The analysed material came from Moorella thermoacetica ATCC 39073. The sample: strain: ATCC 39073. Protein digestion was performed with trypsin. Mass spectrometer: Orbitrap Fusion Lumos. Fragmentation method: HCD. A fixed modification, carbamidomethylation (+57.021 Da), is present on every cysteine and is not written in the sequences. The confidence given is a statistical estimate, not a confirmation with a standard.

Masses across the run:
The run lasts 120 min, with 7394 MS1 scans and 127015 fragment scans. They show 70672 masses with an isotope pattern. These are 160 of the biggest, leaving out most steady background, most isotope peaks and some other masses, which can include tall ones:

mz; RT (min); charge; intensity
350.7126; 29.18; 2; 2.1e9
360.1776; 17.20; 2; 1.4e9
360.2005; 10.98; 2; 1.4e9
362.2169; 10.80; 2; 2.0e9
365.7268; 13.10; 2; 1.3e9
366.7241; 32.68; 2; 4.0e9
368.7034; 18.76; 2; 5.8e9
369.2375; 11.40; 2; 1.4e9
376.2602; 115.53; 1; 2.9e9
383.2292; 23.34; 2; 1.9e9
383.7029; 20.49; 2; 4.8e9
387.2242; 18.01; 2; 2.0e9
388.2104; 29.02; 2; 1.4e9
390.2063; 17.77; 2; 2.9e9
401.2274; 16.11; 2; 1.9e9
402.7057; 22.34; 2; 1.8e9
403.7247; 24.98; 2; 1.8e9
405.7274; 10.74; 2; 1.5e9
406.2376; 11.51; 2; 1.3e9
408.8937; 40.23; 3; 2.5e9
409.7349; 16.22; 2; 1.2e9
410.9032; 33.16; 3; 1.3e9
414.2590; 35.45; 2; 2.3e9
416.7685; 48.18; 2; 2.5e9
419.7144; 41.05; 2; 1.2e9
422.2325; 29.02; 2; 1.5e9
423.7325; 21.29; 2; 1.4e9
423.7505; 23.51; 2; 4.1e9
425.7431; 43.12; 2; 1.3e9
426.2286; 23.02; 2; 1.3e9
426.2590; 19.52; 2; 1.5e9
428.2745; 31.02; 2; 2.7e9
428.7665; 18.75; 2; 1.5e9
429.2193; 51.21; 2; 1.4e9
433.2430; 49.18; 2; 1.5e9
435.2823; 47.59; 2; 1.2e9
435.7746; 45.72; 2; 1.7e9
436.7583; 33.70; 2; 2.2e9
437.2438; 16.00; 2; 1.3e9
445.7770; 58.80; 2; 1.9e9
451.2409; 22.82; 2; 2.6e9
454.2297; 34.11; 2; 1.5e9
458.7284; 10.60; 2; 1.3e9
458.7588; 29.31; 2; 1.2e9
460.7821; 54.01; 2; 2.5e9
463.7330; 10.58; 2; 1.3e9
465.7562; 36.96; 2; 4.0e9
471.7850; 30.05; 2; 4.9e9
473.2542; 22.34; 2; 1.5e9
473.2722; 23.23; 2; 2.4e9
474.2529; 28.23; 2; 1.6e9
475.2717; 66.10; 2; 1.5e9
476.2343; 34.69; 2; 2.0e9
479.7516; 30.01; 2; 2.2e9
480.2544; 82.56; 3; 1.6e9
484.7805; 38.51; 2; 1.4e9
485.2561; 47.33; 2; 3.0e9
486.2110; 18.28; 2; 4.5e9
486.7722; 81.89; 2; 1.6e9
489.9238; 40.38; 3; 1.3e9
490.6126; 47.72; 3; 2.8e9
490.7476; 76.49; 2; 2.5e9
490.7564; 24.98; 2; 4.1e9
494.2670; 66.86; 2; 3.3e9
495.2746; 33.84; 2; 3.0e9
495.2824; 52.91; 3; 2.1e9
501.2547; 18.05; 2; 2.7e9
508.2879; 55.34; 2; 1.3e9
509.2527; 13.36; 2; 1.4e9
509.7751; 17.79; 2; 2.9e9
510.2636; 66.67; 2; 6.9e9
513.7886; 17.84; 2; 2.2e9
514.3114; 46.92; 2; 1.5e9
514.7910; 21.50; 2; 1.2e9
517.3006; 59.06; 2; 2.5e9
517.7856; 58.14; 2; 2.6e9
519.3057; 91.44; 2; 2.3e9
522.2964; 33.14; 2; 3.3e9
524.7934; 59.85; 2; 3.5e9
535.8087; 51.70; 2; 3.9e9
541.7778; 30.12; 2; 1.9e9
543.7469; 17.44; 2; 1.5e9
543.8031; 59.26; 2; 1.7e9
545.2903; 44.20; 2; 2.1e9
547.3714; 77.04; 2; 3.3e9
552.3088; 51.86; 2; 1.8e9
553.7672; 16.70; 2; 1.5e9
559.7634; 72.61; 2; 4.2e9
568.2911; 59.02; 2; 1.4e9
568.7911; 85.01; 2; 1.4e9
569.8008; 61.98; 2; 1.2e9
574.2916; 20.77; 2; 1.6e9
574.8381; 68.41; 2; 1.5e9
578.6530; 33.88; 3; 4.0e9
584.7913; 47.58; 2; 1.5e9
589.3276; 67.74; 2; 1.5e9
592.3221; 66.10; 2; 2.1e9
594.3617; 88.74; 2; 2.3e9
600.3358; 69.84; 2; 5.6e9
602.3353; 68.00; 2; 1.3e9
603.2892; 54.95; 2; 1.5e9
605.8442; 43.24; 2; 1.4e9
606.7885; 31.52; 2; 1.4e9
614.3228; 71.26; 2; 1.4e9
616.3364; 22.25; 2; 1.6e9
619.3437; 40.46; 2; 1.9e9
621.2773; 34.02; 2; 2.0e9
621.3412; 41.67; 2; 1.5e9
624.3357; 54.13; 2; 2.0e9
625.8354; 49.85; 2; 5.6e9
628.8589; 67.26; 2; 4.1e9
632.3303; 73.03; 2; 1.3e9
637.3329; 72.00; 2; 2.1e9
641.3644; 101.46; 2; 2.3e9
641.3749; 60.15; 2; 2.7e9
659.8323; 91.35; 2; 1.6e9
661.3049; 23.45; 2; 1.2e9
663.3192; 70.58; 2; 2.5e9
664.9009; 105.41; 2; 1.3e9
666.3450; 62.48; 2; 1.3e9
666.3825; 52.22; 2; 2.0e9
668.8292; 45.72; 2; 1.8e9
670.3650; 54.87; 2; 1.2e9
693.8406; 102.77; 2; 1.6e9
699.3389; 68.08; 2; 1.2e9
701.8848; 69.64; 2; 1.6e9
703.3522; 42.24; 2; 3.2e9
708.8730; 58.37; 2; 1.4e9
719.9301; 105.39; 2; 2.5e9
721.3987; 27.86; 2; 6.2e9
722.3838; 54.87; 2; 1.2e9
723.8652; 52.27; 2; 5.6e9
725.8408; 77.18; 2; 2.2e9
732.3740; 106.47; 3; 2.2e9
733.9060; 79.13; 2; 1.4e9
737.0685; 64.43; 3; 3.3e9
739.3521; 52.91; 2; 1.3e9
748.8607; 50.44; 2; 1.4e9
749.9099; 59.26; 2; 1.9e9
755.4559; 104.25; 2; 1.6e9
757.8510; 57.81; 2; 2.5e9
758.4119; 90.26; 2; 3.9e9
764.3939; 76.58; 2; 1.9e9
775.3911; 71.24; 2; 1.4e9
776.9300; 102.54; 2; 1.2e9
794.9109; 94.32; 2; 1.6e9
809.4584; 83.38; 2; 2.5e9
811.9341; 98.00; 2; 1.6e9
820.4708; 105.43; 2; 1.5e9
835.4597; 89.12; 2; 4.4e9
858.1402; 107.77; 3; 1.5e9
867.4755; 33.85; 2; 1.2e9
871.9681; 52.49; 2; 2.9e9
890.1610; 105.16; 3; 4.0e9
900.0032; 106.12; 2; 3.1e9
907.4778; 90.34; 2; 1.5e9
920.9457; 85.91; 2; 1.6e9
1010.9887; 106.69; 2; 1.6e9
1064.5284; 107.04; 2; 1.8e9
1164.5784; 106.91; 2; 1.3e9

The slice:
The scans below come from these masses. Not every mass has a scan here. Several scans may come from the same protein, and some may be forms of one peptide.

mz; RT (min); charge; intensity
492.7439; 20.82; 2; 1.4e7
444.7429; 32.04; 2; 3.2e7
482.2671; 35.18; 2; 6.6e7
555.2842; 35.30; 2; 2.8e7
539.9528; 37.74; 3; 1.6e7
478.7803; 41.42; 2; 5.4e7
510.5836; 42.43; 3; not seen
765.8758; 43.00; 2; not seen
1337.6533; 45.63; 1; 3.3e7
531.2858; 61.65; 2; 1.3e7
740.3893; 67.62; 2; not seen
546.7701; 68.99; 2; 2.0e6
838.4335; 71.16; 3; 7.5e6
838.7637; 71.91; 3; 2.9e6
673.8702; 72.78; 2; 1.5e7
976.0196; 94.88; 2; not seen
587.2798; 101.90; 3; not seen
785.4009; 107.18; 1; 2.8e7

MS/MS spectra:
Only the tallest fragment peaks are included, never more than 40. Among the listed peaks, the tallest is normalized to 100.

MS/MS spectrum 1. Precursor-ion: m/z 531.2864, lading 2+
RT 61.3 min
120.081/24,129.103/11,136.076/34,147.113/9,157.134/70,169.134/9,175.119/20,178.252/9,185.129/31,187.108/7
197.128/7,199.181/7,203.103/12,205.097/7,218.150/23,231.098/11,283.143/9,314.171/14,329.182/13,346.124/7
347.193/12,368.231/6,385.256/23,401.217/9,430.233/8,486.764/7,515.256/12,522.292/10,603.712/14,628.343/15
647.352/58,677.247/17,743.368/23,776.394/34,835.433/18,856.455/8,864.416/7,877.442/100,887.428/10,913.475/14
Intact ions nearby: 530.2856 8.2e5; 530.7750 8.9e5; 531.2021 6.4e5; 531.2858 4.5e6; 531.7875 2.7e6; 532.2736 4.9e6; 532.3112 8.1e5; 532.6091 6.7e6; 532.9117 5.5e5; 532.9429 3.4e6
Leading candidate: ALTEDFPLR
Certainty: near certain, 99%
Other candidates: n/a
Protein: Xanthine dehydrogenase, molybdenum binding subunit apoprotein (Moth_1999, Q2RGZ4)
Annotation: 175.12: y1+ | 385.26: y3+ | 647.35: y5+ | 776.39: y6+ | 877.44: y7+ | 185.13: b2+ | 368.23: y3-NH3+ | 486.76: y8-H2O++ | 157.13: a2+ | 203.10: int(TE-CO) | 231.10: int(TE) | 346.12: int(TED) | 120.08: imm. F

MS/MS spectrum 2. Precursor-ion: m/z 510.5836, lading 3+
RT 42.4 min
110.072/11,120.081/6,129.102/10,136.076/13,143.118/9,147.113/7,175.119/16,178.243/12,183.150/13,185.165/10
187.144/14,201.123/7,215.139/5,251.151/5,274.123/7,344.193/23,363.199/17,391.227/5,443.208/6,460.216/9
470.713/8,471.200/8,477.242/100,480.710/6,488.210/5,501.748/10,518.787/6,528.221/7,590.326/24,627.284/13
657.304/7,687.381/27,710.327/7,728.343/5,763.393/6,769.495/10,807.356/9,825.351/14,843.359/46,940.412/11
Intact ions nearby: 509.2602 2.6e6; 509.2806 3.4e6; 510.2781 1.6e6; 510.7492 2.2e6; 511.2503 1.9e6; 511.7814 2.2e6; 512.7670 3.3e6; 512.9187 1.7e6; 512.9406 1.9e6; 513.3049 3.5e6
Leading candidate: GEFHGVTDPLNSTR
Certainty: toss-up, 50%
Other candidates: GEFHGVTDPINSTR - toss-up, 50%
Protein: Xanthine dehydrogenase, molybdenum binding subunit apoprotein (Moth_1999, Q2RGZ4)
Annotation (first sequence): 175.12: y1+ | 363.20: y3+ | 477.24: y4+ | 590.33: y5+ | 687.38: y6+ | 344.19: y6++ | 471.20: b4+ | 528.22: b5+ | 627.28: b6+ | 728.34: b7+ | 843.36: b8+ | 940.41: b9+ | 470.71: b9++ | 460.22: y4-NH3+ | 710.33: b7-H2O+ | 825.35: b8-H2O+ | 201.12: int(VT) | 110.07: imm. H | 120.08: imm. F

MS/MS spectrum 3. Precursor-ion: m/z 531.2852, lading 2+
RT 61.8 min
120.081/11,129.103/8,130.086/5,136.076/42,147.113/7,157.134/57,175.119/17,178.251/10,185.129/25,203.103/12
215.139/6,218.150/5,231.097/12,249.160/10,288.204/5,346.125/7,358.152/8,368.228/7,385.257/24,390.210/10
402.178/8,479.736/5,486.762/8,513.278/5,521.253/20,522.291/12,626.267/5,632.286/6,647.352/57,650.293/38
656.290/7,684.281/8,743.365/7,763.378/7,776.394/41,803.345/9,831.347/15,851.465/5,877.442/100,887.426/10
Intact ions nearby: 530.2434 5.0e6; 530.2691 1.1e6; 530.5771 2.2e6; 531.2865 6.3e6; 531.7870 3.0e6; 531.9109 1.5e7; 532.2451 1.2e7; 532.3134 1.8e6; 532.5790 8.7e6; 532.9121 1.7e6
Same precursor as scan 1. Shared peaks include that scan's b2+, y1+, y3+, y5+, y6+ and y7+.
Leading candidate: ALTEDFPLR
Certainty: near certain, 99%
Other candidates: n/a
Protein: Xanthine dehydrogenase, molybdenum binding subunit apoprotein (Moth_1999, Q2RGZ4)
Annotation: 175.12: y1+ | 288.20: y2+ | 385.26: y3+ | 647.35: y5+ | 776.39: y6+ | 877.44: y7+ | 185.13: b2+ | 368.23: y3-NH3+ | 486.76: y8-H2O++ | 157.13: a2+ | 203.10: int(TE-CO) | 215.14: int(LT) | 231.10: int(TE) | 346.13: int(TED) | 120.08: imm. F

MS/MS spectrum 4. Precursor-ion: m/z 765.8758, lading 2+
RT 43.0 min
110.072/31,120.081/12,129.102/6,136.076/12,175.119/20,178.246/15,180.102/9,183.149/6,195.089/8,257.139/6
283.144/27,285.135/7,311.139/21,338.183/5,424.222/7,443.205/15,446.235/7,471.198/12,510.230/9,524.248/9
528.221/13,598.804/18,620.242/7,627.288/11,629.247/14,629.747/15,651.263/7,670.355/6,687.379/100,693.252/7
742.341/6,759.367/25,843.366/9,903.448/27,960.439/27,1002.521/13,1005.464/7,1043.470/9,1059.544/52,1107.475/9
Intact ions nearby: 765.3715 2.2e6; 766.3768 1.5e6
Leading candidate: GEFHGVTDPLNSTR as its M+1 isotope
Certainty: toss-up, 45%
Other candidates: GEFHGVTDPINSTR as its M+1 isotope - toss-up, 45%
Protein: Xanthine dehydrogenase, molybdenum binding subunit apoprotein (Moth_1999, Q2RGZ4)
Annotation (first sequence): 175.12: y1+ | 687.38: y6+ | 903.45: y8+ | 1002.52: y9+ | 1059.54: y10+ | 598.80: y11++ | 471.20: b4+ | 528.22: b5+ | 627.29: b6+ | 843.37: b8+ | 670.36: y6-NH3+ | 443.21: a4+ | 195.09: int(HG) | 257.14: int(FH-CO) | 285.14: int(FH) | 110.07: imm. H | 120.08: imm. F

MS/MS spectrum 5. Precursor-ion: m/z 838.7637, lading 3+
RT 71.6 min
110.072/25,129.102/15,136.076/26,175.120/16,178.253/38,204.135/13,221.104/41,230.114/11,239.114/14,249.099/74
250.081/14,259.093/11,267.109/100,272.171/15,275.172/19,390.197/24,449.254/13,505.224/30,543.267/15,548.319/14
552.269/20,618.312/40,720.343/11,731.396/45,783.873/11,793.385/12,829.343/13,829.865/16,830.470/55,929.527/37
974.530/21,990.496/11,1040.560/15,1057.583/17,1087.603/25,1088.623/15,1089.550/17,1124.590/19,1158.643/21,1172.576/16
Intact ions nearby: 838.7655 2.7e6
Leading candidate: EHPLTHVGYSYATQVVLLDDAGK as its M+1 isotope
Certainty: near certain, 99%
Other candidates: n/a
Protein: Xanthine dehydrogenase, molybdenum binding subunit apoprotein (Moth_1999, Q2RGZ4)
Annotation: 204.14: y2+ | 275.17: y3+ | 390.20: y4+ | 505.22: y5+ | 618.31: y6+ | 731.40: y7+ | 830.47: y8+ | 929.53: y9+ | 1057.58: y10+ | 1158.64: y11+ | 267.11: b2+ | 129.10: y1-H2O+ | 1040.56: y10-NH3+ | 249.10: b2-H2O+ | 552.27: b10-H2O++ | 783.87: b14-H2O++ | 239.11: a2+ | 230.11: int(TQ) | 449.25: int(HPLT) | 548.32: int(PLTHV) | 110.07: imm. H | 136.08: imm. Y

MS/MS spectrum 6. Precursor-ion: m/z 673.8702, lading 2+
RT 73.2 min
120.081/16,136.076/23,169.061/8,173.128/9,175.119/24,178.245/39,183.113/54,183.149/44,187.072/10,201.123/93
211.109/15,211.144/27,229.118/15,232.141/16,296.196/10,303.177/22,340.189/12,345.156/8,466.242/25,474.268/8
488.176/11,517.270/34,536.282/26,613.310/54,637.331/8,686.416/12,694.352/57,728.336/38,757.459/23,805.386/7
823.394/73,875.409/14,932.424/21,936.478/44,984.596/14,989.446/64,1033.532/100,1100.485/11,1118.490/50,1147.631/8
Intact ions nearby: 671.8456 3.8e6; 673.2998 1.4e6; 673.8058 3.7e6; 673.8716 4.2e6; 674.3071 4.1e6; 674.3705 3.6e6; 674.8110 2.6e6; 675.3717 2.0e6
Leading candidate: LSLPLEGTPYTR
Certainty: near certain, 99%
Other candidates: n/a
Protein: Xanthine dehydrogenase, molybdenum binding subunit apoprotein (Moth_1999, Q2RGZ4)
Annotation: 175.12: y1+ | 536.28: y4+ | 637.33: y5+ | 694.35: y6+ | 823.39: y7+ | 936.48: y8+ | 1033.53: y9+ | 517.27: y9++ | 201.12: b2+ | 805.39: y7-H2O+ | 183.11: b2-H2O+ | 296.20: b3-H2O+ | 173.13: a2+ | 169.06: int(EG-H2O) | 183.15: int(LP-CO) | 187.07: int(EG) | 211.14: int(LP) | 340.19: int(PLE) | 136.08: imm. Y
Likely interfering peptide: EVEGGFDFYAGR (2+), giving 229.12: b2+ | 232.14: y2+ | 303.18: y3+ | 466.24: y4+ | 613.31: y5+ | 728.34: y6+ | 875.41: y7+ | 932.42: y8+ | 989.45: y9+ | 1118.49: y10+

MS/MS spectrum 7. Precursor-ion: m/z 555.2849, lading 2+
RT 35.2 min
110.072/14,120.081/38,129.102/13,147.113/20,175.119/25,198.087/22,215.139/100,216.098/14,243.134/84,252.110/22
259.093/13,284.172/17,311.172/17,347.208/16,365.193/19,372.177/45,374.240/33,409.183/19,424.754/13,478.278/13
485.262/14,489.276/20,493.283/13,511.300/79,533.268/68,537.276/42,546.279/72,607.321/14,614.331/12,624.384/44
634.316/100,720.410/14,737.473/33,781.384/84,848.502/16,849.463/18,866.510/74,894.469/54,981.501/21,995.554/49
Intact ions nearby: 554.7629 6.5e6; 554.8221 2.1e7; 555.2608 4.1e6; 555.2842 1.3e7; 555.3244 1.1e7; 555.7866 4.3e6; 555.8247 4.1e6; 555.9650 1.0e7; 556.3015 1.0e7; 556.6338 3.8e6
Leading candidate: QSLFTGEATR
Certainty: near certain, 99%
Other candidates: n/a
Protein: Xanthine dehydrogenase, molybdenum binding subunit apoprotein (Moth_1999, Q2RGZ4)
Annotation: 175.12: y1+ | 347.21: y3+ | 533.27: y5+ | 781.38: y7+ | 894.47: y8+ | 981.50: y9+ | 216.10: b2+ | 634.32: b6+ | 198.09: b2-H2O+ | 311.17: b3-H2O+ | 546.28: parent-H2O++ | 120.08: imm. F
Likely interfering peptide: IEELIHNLK (2+), giving 147.11: y1+ | 243.13: b2+ | 372.18: b3+ | 374.24: y3+ | 485.26: b4+ | 511.30: y4+ | 624.38: y5+ | 737.47: y6+ | 866.51: y7+ | 995.55: y8+

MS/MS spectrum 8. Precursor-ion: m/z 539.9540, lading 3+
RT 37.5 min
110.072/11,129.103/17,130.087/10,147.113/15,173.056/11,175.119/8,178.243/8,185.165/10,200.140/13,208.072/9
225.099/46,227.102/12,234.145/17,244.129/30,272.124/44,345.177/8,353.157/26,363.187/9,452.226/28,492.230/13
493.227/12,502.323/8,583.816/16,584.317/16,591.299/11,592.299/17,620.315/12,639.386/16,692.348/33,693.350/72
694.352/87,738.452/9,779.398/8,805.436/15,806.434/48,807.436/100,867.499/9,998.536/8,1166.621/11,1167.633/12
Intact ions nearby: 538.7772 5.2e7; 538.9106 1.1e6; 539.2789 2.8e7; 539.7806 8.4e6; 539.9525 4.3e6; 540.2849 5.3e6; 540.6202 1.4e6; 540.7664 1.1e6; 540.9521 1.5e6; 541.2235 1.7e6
Leading candidate: SHQVPAMEVHLIEK
Certainty: near certain, 99%
Other candidates: n/a
Protein: Xanthine dehydrogenase, molybdenum binding subunit apoprotein (Moth_1999, Q2RGZ4)
Annotation: 147.11: y1+ | 502.32: y4+ | 639.39: y5+ | 738.45: y6+ | 867.50: y7+ | 998.54: y8+ | 1166.62: y10+ | 583.82: y10++ | 225.10: b2+ | 353.16: b3+ | 452.23: b4+ | 620.32: b6+ | 129.10: y1-H2O+ | 130.09: y1-NH3+ | 110.07: imm. H | 584.32: y10++ isotope | 1167.63: y10+ isotope

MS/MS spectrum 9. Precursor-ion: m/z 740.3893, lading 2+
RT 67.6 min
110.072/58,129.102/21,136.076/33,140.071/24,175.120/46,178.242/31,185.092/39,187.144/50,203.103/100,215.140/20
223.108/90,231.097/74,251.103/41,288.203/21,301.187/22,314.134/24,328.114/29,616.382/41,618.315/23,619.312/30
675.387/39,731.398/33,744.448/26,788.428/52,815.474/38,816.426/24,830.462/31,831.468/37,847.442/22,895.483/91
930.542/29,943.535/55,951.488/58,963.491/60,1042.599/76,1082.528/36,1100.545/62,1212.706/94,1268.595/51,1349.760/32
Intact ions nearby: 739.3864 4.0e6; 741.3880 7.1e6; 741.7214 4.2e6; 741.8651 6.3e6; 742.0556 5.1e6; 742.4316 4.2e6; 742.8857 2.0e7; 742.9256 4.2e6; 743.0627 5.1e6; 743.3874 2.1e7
Leading candidate: SYATQVVLLDDAGK
Certainty: likely, 80%
Other candidates: something else - long shot, 20%
Protein: Xanthine dehydrogenase, molybdenum binding subunit apoprotein (Moth_1999, Q2RGZ4), if the peptide is right
Annotation: 618.32: y6+ | 731.40: y7+ | 830.46: y8+ | 251.10: b2+ | 129.10: y1-H2O+ | 223.11: a2+ | 136.08: imm. Y

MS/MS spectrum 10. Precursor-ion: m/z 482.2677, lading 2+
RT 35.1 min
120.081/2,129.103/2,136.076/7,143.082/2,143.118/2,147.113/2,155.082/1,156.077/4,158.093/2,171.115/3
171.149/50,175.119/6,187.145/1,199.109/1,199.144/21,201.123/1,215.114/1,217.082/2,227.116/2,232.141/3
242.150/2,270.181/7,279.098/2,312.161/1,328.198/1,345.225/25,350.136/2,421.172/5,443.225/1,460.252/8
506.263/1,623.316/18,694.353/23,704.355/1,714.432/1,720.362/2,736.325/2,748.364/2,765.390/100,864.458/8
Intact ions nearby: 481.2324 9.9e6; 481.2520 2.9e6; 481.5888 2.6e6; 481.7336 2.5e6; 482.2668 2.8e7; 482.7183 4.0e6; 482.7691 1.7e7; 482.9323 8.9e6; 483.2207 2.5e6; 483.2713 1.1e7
Leading candidate: VVAAYDIGR
Certainty: near certain, 99%
Other candidates: n/a
Protein: Xanthine dehydrogenase, molybdenum binding subunit apoprotein (Moth_1999, Q2RGZ4)
Annotation: 175.12: y1+ | 232.14: y2+ | 345.23: y3+ | 460.25: y4+ | 623.32: y5+ | 312.16: y5++ | 694.35: y6+ | 765.39: y7+ | 864.46: y8+ | 199.14: b2+ | 270.18: b3+ | 158.09: y1-NH3+ | 215.11: y2-NH3+ | 328.20: y3-NH3+ | 443.23: y4-NH3+ | 748.36: y7-NH3+ | 171.15: a2+ | 143.08: int(AA) | 143.12: int(VA-CO) | 171.12: int(VA) | 242.15: int(VAA) | 279.10: int(YD) | 350.14: int(AYD) | 421.17: int(AAYD) | 136.08: imm. Y

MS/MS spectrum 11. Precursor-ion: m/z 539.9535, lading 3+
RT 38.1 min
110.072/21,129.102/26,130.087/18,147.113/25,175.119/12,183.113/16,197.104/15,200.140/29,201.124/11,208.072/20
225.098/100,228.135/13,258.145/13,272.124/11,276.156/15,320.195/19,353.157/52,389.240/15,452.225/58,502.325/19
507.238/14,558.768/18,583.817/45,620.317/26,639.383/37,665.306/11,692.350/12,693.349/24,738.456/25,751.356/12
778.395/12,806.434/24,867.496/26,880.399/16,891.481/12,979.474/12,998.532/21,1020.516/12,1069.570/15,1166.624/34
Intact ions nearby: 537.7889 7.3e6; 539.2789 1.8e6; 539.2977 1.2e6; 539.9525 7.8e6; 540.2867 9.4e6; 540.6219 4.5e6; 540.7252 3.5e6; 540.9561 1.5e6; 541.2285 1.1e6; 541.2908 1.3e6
Same precursor as scan 8. Shared peaks include that scan's y1+, y4+, y5+, y6+, y7+, y8+, y10+ and y10++.
Leading candidate: SHQVPAMEVHLIEK
Certainty: near certain, 99%
Other candidates: n/a
Protein: Xanthine dehydrogenase, molybdenum binding subunit apoprotein (Moth_1999, Q2RGZ4)
Annotation: 147.11: y1+ | 276.16: y2+ | 389.24: y3+ | 502.33: y4+ | 639.38: y5+ | 320.20: y5++ | 738.46: y6+ | 867.50: y7+ | 998.53: y8+ | 1069.57: y9+ | 1166.62: y10+ | 583.82: y10++ | 225.10: b2+ | 353.16: b3+ | 452.23: b4+ | 620.32: b6+ | 751.36: b7+ | 880.40: b8+ | 979.47: b9+ | 558.77: b10++ | 129.10: y1-H2O+ | 130.09: y1-NH3+ | 258.15: y2-H2O+ | 197.10: a2+ | 200.14: int(QV-CO) | 228.14: int(QV) | 665.31: int(PAMEVH) | 110.07: imm. H

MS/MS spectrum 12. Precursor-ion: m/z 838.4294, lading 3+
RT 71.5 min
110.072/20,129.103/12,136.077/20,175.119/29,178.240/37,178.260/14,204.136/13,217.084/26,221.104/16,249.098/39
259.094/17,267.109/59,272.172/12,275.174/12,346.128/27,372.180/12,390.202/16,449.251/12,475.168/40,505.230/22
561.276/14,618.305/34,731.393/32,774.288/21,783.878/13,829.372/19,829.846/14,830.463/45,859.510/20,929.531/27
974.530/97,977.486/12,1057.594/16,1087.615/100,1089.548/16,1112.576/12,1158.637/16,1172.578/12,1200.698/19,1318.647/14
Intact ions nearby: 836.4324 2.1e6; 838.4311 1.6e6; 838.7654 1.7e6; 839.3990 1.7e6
Leading candidate: EHPLTHVGYSYATQVVLLDDAGK
Certainty: near certain, 99%
Other candidates: n/a
Protein: Xanthine dehydrogenase, molybdenum binding subunit apoprotein (Moth_1999, Q2RGZ4)
Annotation: 204.14: y2+ | 275.17: y3+ | 390.20: y4+ | 505.23: y5+ | 618.31: y6+ | 731.39: y7+ | 830.46: y8+ | 929.53: y9+ | 1057.59: y10+ | 1158.64: y11+ | 267.11: b2+ | 561.28: b10++ | 129.10: y1-H2O+ | 249.10: b2-H2O+ | 783.88: b14-H2O++ | 449.25: int(HPLT) | 110.07: imm. H | 136.08: imm. Y

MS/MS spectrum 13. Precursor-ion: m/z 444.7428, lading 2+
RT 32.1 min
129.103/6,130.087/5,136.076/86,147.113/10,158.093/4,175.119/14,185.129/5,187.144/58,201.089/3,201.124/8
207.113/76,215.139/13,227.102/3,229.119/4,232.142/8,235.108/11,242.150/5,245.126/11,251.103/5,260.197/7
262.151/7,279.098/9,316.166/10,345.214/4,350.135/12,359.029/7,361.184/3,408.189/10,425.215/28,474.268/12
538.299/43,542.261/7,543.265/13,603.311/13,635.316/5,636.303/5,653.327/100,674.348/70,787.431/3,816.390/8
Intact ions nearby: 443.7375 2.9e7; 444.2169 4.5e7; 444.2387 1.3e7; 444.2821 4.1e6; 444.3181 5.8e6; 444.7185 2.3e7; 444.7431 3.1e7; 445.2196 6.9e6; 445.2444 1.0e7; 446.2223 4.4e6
Leading candidate: TLAELEGR
Certainty: near certain, 99%
Other candidates: n/a
Protein: Xanthine dehydrogenase, molybdenum binding subunit apoprotein (Moth_1999, Q2RGZ4)
Annotation: 175.12: y1+ | 232.14: y2+ | 361.18: y3+ | 474.27: y4+ | 603.31: y5+ | 674.35: y6+ | 787.43: y7+ | 215.14: b2+ | 158.09: y1-NH3+ | 187.14: a2+

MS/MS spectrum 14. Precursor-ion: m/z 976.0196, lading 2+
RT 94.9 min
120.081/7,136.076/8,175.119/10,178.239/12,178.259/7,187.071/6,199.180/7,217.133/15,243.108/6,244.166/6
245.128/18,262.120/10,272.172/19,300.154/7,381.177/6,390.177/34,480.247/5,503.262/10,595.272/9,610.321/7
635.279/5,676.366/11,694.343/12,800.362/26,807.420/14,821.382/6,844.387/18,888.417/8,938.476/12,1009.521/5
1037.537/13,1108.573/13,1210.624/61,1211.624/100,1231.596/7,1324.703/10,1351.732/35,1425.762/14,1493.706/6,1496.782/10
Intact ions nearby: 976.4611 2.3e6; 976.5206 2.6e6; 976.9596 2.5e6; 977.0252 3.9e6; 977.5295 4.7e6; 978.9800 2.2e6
Leading candidate: GVGELATIPTAAAVAGAYYR
Certainty: toss-up, 60%
Other candidates: KIGLGVMGWADM(ox)LFQLR - long shot, 10%; something else - long shot, 30%
Protein: Xanthine dehydrogenase, molybdenum binding subunit apoprotein (Moth_1999, Q2RGZ4), if the peptide is right
Annotation (first sequence): 175.12: y1+ | 1210.62: y12+ | 610.32: b7-H2O+ | 136.08: imm. Y

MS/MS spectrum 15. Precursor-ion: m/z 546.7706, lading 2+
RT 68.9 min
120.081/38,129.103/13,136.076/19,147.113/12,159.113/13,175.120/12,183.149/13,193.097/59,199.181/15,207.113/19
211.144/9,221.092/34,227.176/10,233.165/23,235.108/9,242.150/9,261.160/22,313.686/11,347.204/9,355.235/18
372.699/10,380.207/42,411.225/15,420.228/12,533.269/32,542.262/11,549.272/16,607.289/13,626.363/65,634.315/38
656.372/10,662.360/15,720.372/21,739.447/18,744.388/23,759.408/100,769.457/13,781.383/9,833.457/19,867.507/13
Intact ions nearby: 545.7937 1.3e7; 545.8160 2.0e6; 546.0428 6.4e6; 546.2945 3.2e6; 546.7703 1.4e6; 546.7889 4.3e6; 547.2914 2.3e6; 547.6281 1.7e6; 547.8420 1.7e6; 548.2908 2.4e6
Against scan 7, this peptide measures about 17.03 Da lighter. Shared peaks include scan 7's y1+, y3+, y5+ and y7+.
Leading candidate: (pyro)-QSLFTGEATR
Certainty: near certain, 99%
Other candidates: n/a
Protein: Xanthine dehydrogenase, molybdenum binding subunit apoprotein (Moth_1999, Q2RGZ4)
Annotation: 175.12: y1+ | 347.20: y3+ | 533.27: y5+ | 634.32: y6+ | 781.38: y7+ | 542.26: b5-H2O+ | 120.08: imm. F
Likely interfering peptide: GYLPLEAMAK (2+), giving 147.11: y1+ | 221.09: b2+ | 420.23: y4+ | 549.27: y5+ | 662.36: y6+ | 759.41: y7+

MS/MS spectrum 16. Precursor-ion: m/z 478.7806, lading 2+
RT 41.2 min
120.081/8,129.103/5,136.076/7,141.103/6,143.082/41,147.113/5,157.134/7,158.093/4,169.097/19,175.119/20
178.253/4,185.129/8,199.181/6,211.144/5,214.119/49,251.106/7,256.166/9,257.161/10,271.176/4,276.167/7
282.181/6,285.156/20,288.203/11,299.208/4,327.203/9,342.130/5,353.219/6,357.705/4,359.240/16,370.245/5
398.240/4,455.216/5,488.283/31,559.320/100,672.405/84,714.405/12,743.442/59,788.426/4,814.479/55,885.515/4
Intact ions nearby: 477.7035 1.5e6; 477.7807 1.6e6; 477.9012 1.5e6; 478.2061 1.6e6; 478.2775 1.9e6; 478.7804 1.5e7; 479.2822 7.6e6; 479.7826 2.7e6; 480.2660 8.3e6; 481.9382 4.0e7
Leading candidate: AAAALAEALR
Certainty: near certain, 99%
Other candidates: n/a
Protein: Xanthine dehydrogenase, molybdenum binding subunit apoprotein (Moth_1999, Q2RGZ4)
Annotation: 175.12: y1+ | 288.20: y2+ | 359.24: y3+ | 488.28: y4+ | 559.32: y5+ | 672.41: y6+ | 743.44: y7+ | 814.48: y8+ | 885.52: y9+ | 143.08: b2+ | 214.12: b3+ | 285.16: b4+ | 398.24: b5+ | 158.09: y1-NH3+ | 271.18: y2-NH3+ | 257.16: a4+ | 370.25: a5+ | 157.13: int(AL-CO) | 185.13: int(AL) | 256.17: int(AAL) | 327.20: int(AAAL)

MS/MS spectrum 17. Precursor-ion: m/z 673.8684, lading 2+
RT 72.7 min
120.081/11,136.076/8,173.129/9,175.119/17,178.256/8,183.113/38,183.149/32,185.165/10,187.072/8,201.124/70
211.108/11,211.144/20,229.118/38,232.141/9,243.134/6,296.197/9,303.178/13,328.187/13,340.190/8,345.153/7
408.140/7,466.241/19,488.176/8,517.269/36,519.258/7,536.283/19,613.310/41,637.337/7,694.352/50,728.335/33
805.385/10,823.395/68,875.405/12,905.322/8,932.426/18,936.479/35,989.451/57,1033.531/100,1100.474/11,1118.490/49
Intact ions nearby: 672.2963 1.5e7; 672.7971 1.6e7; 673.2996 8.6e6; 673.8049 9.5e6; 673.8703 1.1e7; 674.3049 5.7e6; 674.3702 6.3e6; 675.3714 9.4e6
Same precursor as scan 6 and at about the same time. The peaks in common include that scan's y1+, y4+, y5+, y6+, y7+, y8+, y9+ and y9++.
Leading candidate: LSLPLEGTPYTR
Certainty: near certain, 99%
Other candidates: n/a
Protein: Xanthine dehydrogenase, molybdenum binding subunit apoprotein (Moth_1999, Q2RGZ4)
Annotation: 175.12: y1+ | 536.28: y4+ | 637.34: y5+ | 694.35: y6+ | 823.40: y7+ | 936.48: y8+ | 1033.53: y9+ | 517.27: y9++ | 201.12: b2+ | 519.26: y4-NH3+ | 805.39: y7-H2O+ | 183.11: b2-H2O+ | 296.20: b3-H2O+ | 173.13: a2+ | 183.15: int(LP-CO) | 187.07: int(EG) | 211.14: int(LP) | 243.13: int(LE) | 340.19: int(PLE) | 136.08: imm. Y
Likely interfering peptide: EVEGGFDFYAGR (2+), giving 229.12: b2+ | 232.14: y2+ | 303.18: y3+ | 466.24: y4+ | 613.31: y5+ | 728.34: y6+ | 875.41: y7+ | 932.43: y8+ | 989.45: y9+ | 1118.49: y10+

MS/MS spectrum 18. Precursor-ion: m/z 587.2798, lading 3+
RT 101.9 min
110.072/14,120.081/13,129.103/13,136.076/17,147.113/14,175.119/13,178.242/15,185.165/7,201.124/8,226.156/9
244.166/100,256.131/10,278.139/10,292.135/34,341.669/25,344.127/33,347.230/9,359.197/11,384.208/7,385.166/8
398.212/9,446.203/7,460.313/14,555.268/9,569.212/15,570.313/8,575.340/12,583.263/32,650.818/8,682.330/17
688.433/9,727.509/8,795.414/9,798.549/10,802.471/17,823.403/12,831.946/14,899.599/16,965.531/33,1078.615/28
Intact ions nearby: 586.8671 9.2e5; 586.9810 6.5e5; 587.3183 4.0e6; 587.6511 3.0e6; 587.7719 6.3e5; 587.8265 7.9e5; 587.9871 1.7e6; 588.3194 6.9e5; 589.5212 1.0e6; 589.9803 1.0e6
Leading candidate: unassigned

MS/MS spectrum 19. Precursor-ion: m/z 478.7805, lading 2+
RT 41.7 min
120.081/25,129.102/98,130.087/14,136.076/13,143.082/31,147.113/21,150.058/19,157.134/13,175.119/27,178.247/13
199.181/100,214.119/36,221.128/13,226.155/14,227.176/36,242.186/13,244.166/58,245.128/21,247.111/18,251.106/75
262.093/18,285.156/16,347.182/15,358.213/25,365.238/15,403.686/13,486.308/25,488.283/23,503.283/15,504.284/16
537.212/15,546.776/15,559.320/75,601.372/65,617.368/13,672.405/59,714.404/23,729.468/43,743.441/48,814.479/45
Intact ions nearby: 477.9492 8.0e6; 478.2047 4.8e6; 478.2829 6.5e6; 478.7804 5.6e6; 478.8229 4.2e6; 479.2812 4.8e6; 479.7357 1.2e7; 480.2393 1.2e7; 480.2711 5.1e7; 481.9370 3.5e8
Same precursor as scan 16 and at about the same time. The peaks in common include that scan's b3+, b4+, y1+, y4+, y5+, y6+, y7+ and y8+.
Leading candidate: AAAALAEALR
Certainty: near certain, 99%
Other candidates: n/a
Protein: Xanthine dehydrogenase, molybdenum binding subunit apoprotein (Moth_1999, Q2RGZ4)
Annotation: 175.12: y1+ | 488.28: y4+ | 559.32: y5+ | 672.41: y6+ | 743.44: y7+ | 814.48: y8+ | 143.08: b2+ | 214.12: b3+ | 285.16: b4+

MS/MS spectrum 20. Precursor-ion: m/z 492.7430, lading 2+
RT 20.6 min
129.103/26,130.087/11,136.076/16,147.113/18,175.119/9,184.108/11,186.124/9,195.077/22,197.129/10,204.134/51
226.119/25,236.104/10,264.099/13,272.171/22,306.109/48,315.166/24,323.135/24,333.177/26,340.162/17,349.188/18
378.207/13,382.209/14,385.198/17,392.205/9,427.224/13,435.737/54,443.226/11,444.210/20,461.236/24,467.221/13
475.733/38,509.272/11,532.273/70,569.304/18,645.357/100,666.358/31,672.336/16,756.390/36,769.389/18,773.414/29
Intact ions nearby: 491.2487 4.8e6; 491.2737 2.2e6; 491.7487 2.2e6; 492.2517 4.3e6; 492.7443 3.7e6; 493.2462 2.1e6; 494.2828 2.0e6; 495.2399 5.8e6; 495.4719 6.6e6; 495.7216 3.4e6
Leading candidate: GGTPYAYGAK
Certainty: very likely, 85%
Other candidates: something else - long shot, 15%
Protein: Xanthine dehydrogenase, molybdenum binding subunit apoprotein (Moth_1999, Q2RGZ4)
Annotation: 147.11: y1+ | 509.27: y5+ | 672.34: y6+ | 769.39: y7+ | 385.20: y7++ | 129.10: y1-H2O+ | 130.09: y1-NH3+ | 136.08: imm. Y

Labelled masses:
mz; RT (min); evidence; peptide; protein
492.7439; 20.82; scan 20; GGTPYAYGAK; Xanthine dehydrogenase, molybdenum binding subunit apoprotein (Q2RGZ4)
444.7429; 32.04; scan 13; TLAELEGR; Xanthine dehydrogenase, molybdenum binding subunit apoprotein (Q2RGZ4)
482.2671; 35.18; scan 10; VVAAYDIGR; Xanthine dehydrogenase, molybdenum binding subunit apoprotein (Q2RGZ4)
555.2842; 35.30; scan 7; QSLFTGEATR; Xanthine dehydrogenase, molybdenum binding subunit apoprotein (Q2RGZ4)
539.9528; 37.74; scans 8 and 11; SHQVPAMEVHLIEK; Xanthine dehydrogenase, molybdenum binding subunit apoprotein (Q2RGZ4)
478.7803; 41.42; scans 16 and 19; AAAALAEALR; Xanthine dehydrogenase, molybdenum binding subunit apoprotein (Q2RGZ4)
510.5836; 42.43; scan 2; GEFHGVTDPLNSTR (I or L uncertain); Xanthine dehydrogenase, molybdenum binding subunit apoprotein (Q2RGZ4)
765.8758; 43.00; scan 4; GEFHGVTDPLNSTR as its M+1 isotope (I or L uncertain); Xanthine dehydrogenase, molybdenum binding subunit apoprotein (Q2RGZ4)
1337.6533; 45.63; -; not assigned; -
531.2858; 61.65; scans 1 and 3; ALTEDFPLR; Xanthine dehydrogenase, molybdenum binding subunit apoprotein (Q2RGZ4)
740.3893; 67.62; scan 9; SYATQVVLLDDAGK (uncertain); Xanthine dehydrogenase, molybdenum binding subunit apoprotein (Q2RGZ4), if the peptide is right
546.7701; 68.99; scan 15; (pyro)-QSLFTGEATR; Xanthine dehydrogenase, molybdenum binding subunit apoprotein (Q2RGZ4)
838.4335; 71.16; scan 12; EHPLTHVGYSYATQVVLLDDAGK; Xanthine dehydrogenase, molybdenum binding subunit apoprotein (Q2RGZ4)
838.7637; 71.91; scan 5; EHPLTHVGYSYATQVVLLDDAGK as its M+1 isotope; Xanthine dehydrogenase, molybdenum binding subunit apoprotein (Q2RGZ4)
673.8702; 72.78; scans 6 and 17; LSLPLEGTPYTR; Xanthine dehydrogenase, molybdenum binding subunit apoprotein (Q2RGZ4)
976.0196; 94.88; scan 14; GVGELATIPTAAAVAGAYYR (uncertain); Xanthine dehydrogenase, molybdenum binding subunit apoprotein (Q2RGZ4), if the peptide is right
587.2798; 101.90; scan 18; not assigned; -
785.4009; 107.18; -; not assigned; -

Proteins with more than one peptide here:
- Scans 1, 2, 3, 4, 5, 6, 7, 8, 10, 11, 12, 13, 15, 16, 17, 19 and 20: 10 peptides of Xanthine dehydrogenase, molybdenum binding subunit apoprotein (Moth_1999, Q2RGZ4). These scans cover residues 662-671, 673-682, 685-692, 696-732, 736-744, 766-774, 791-814 and 841-852 of its 853 residues. Scans 9 and 14 may belong here too.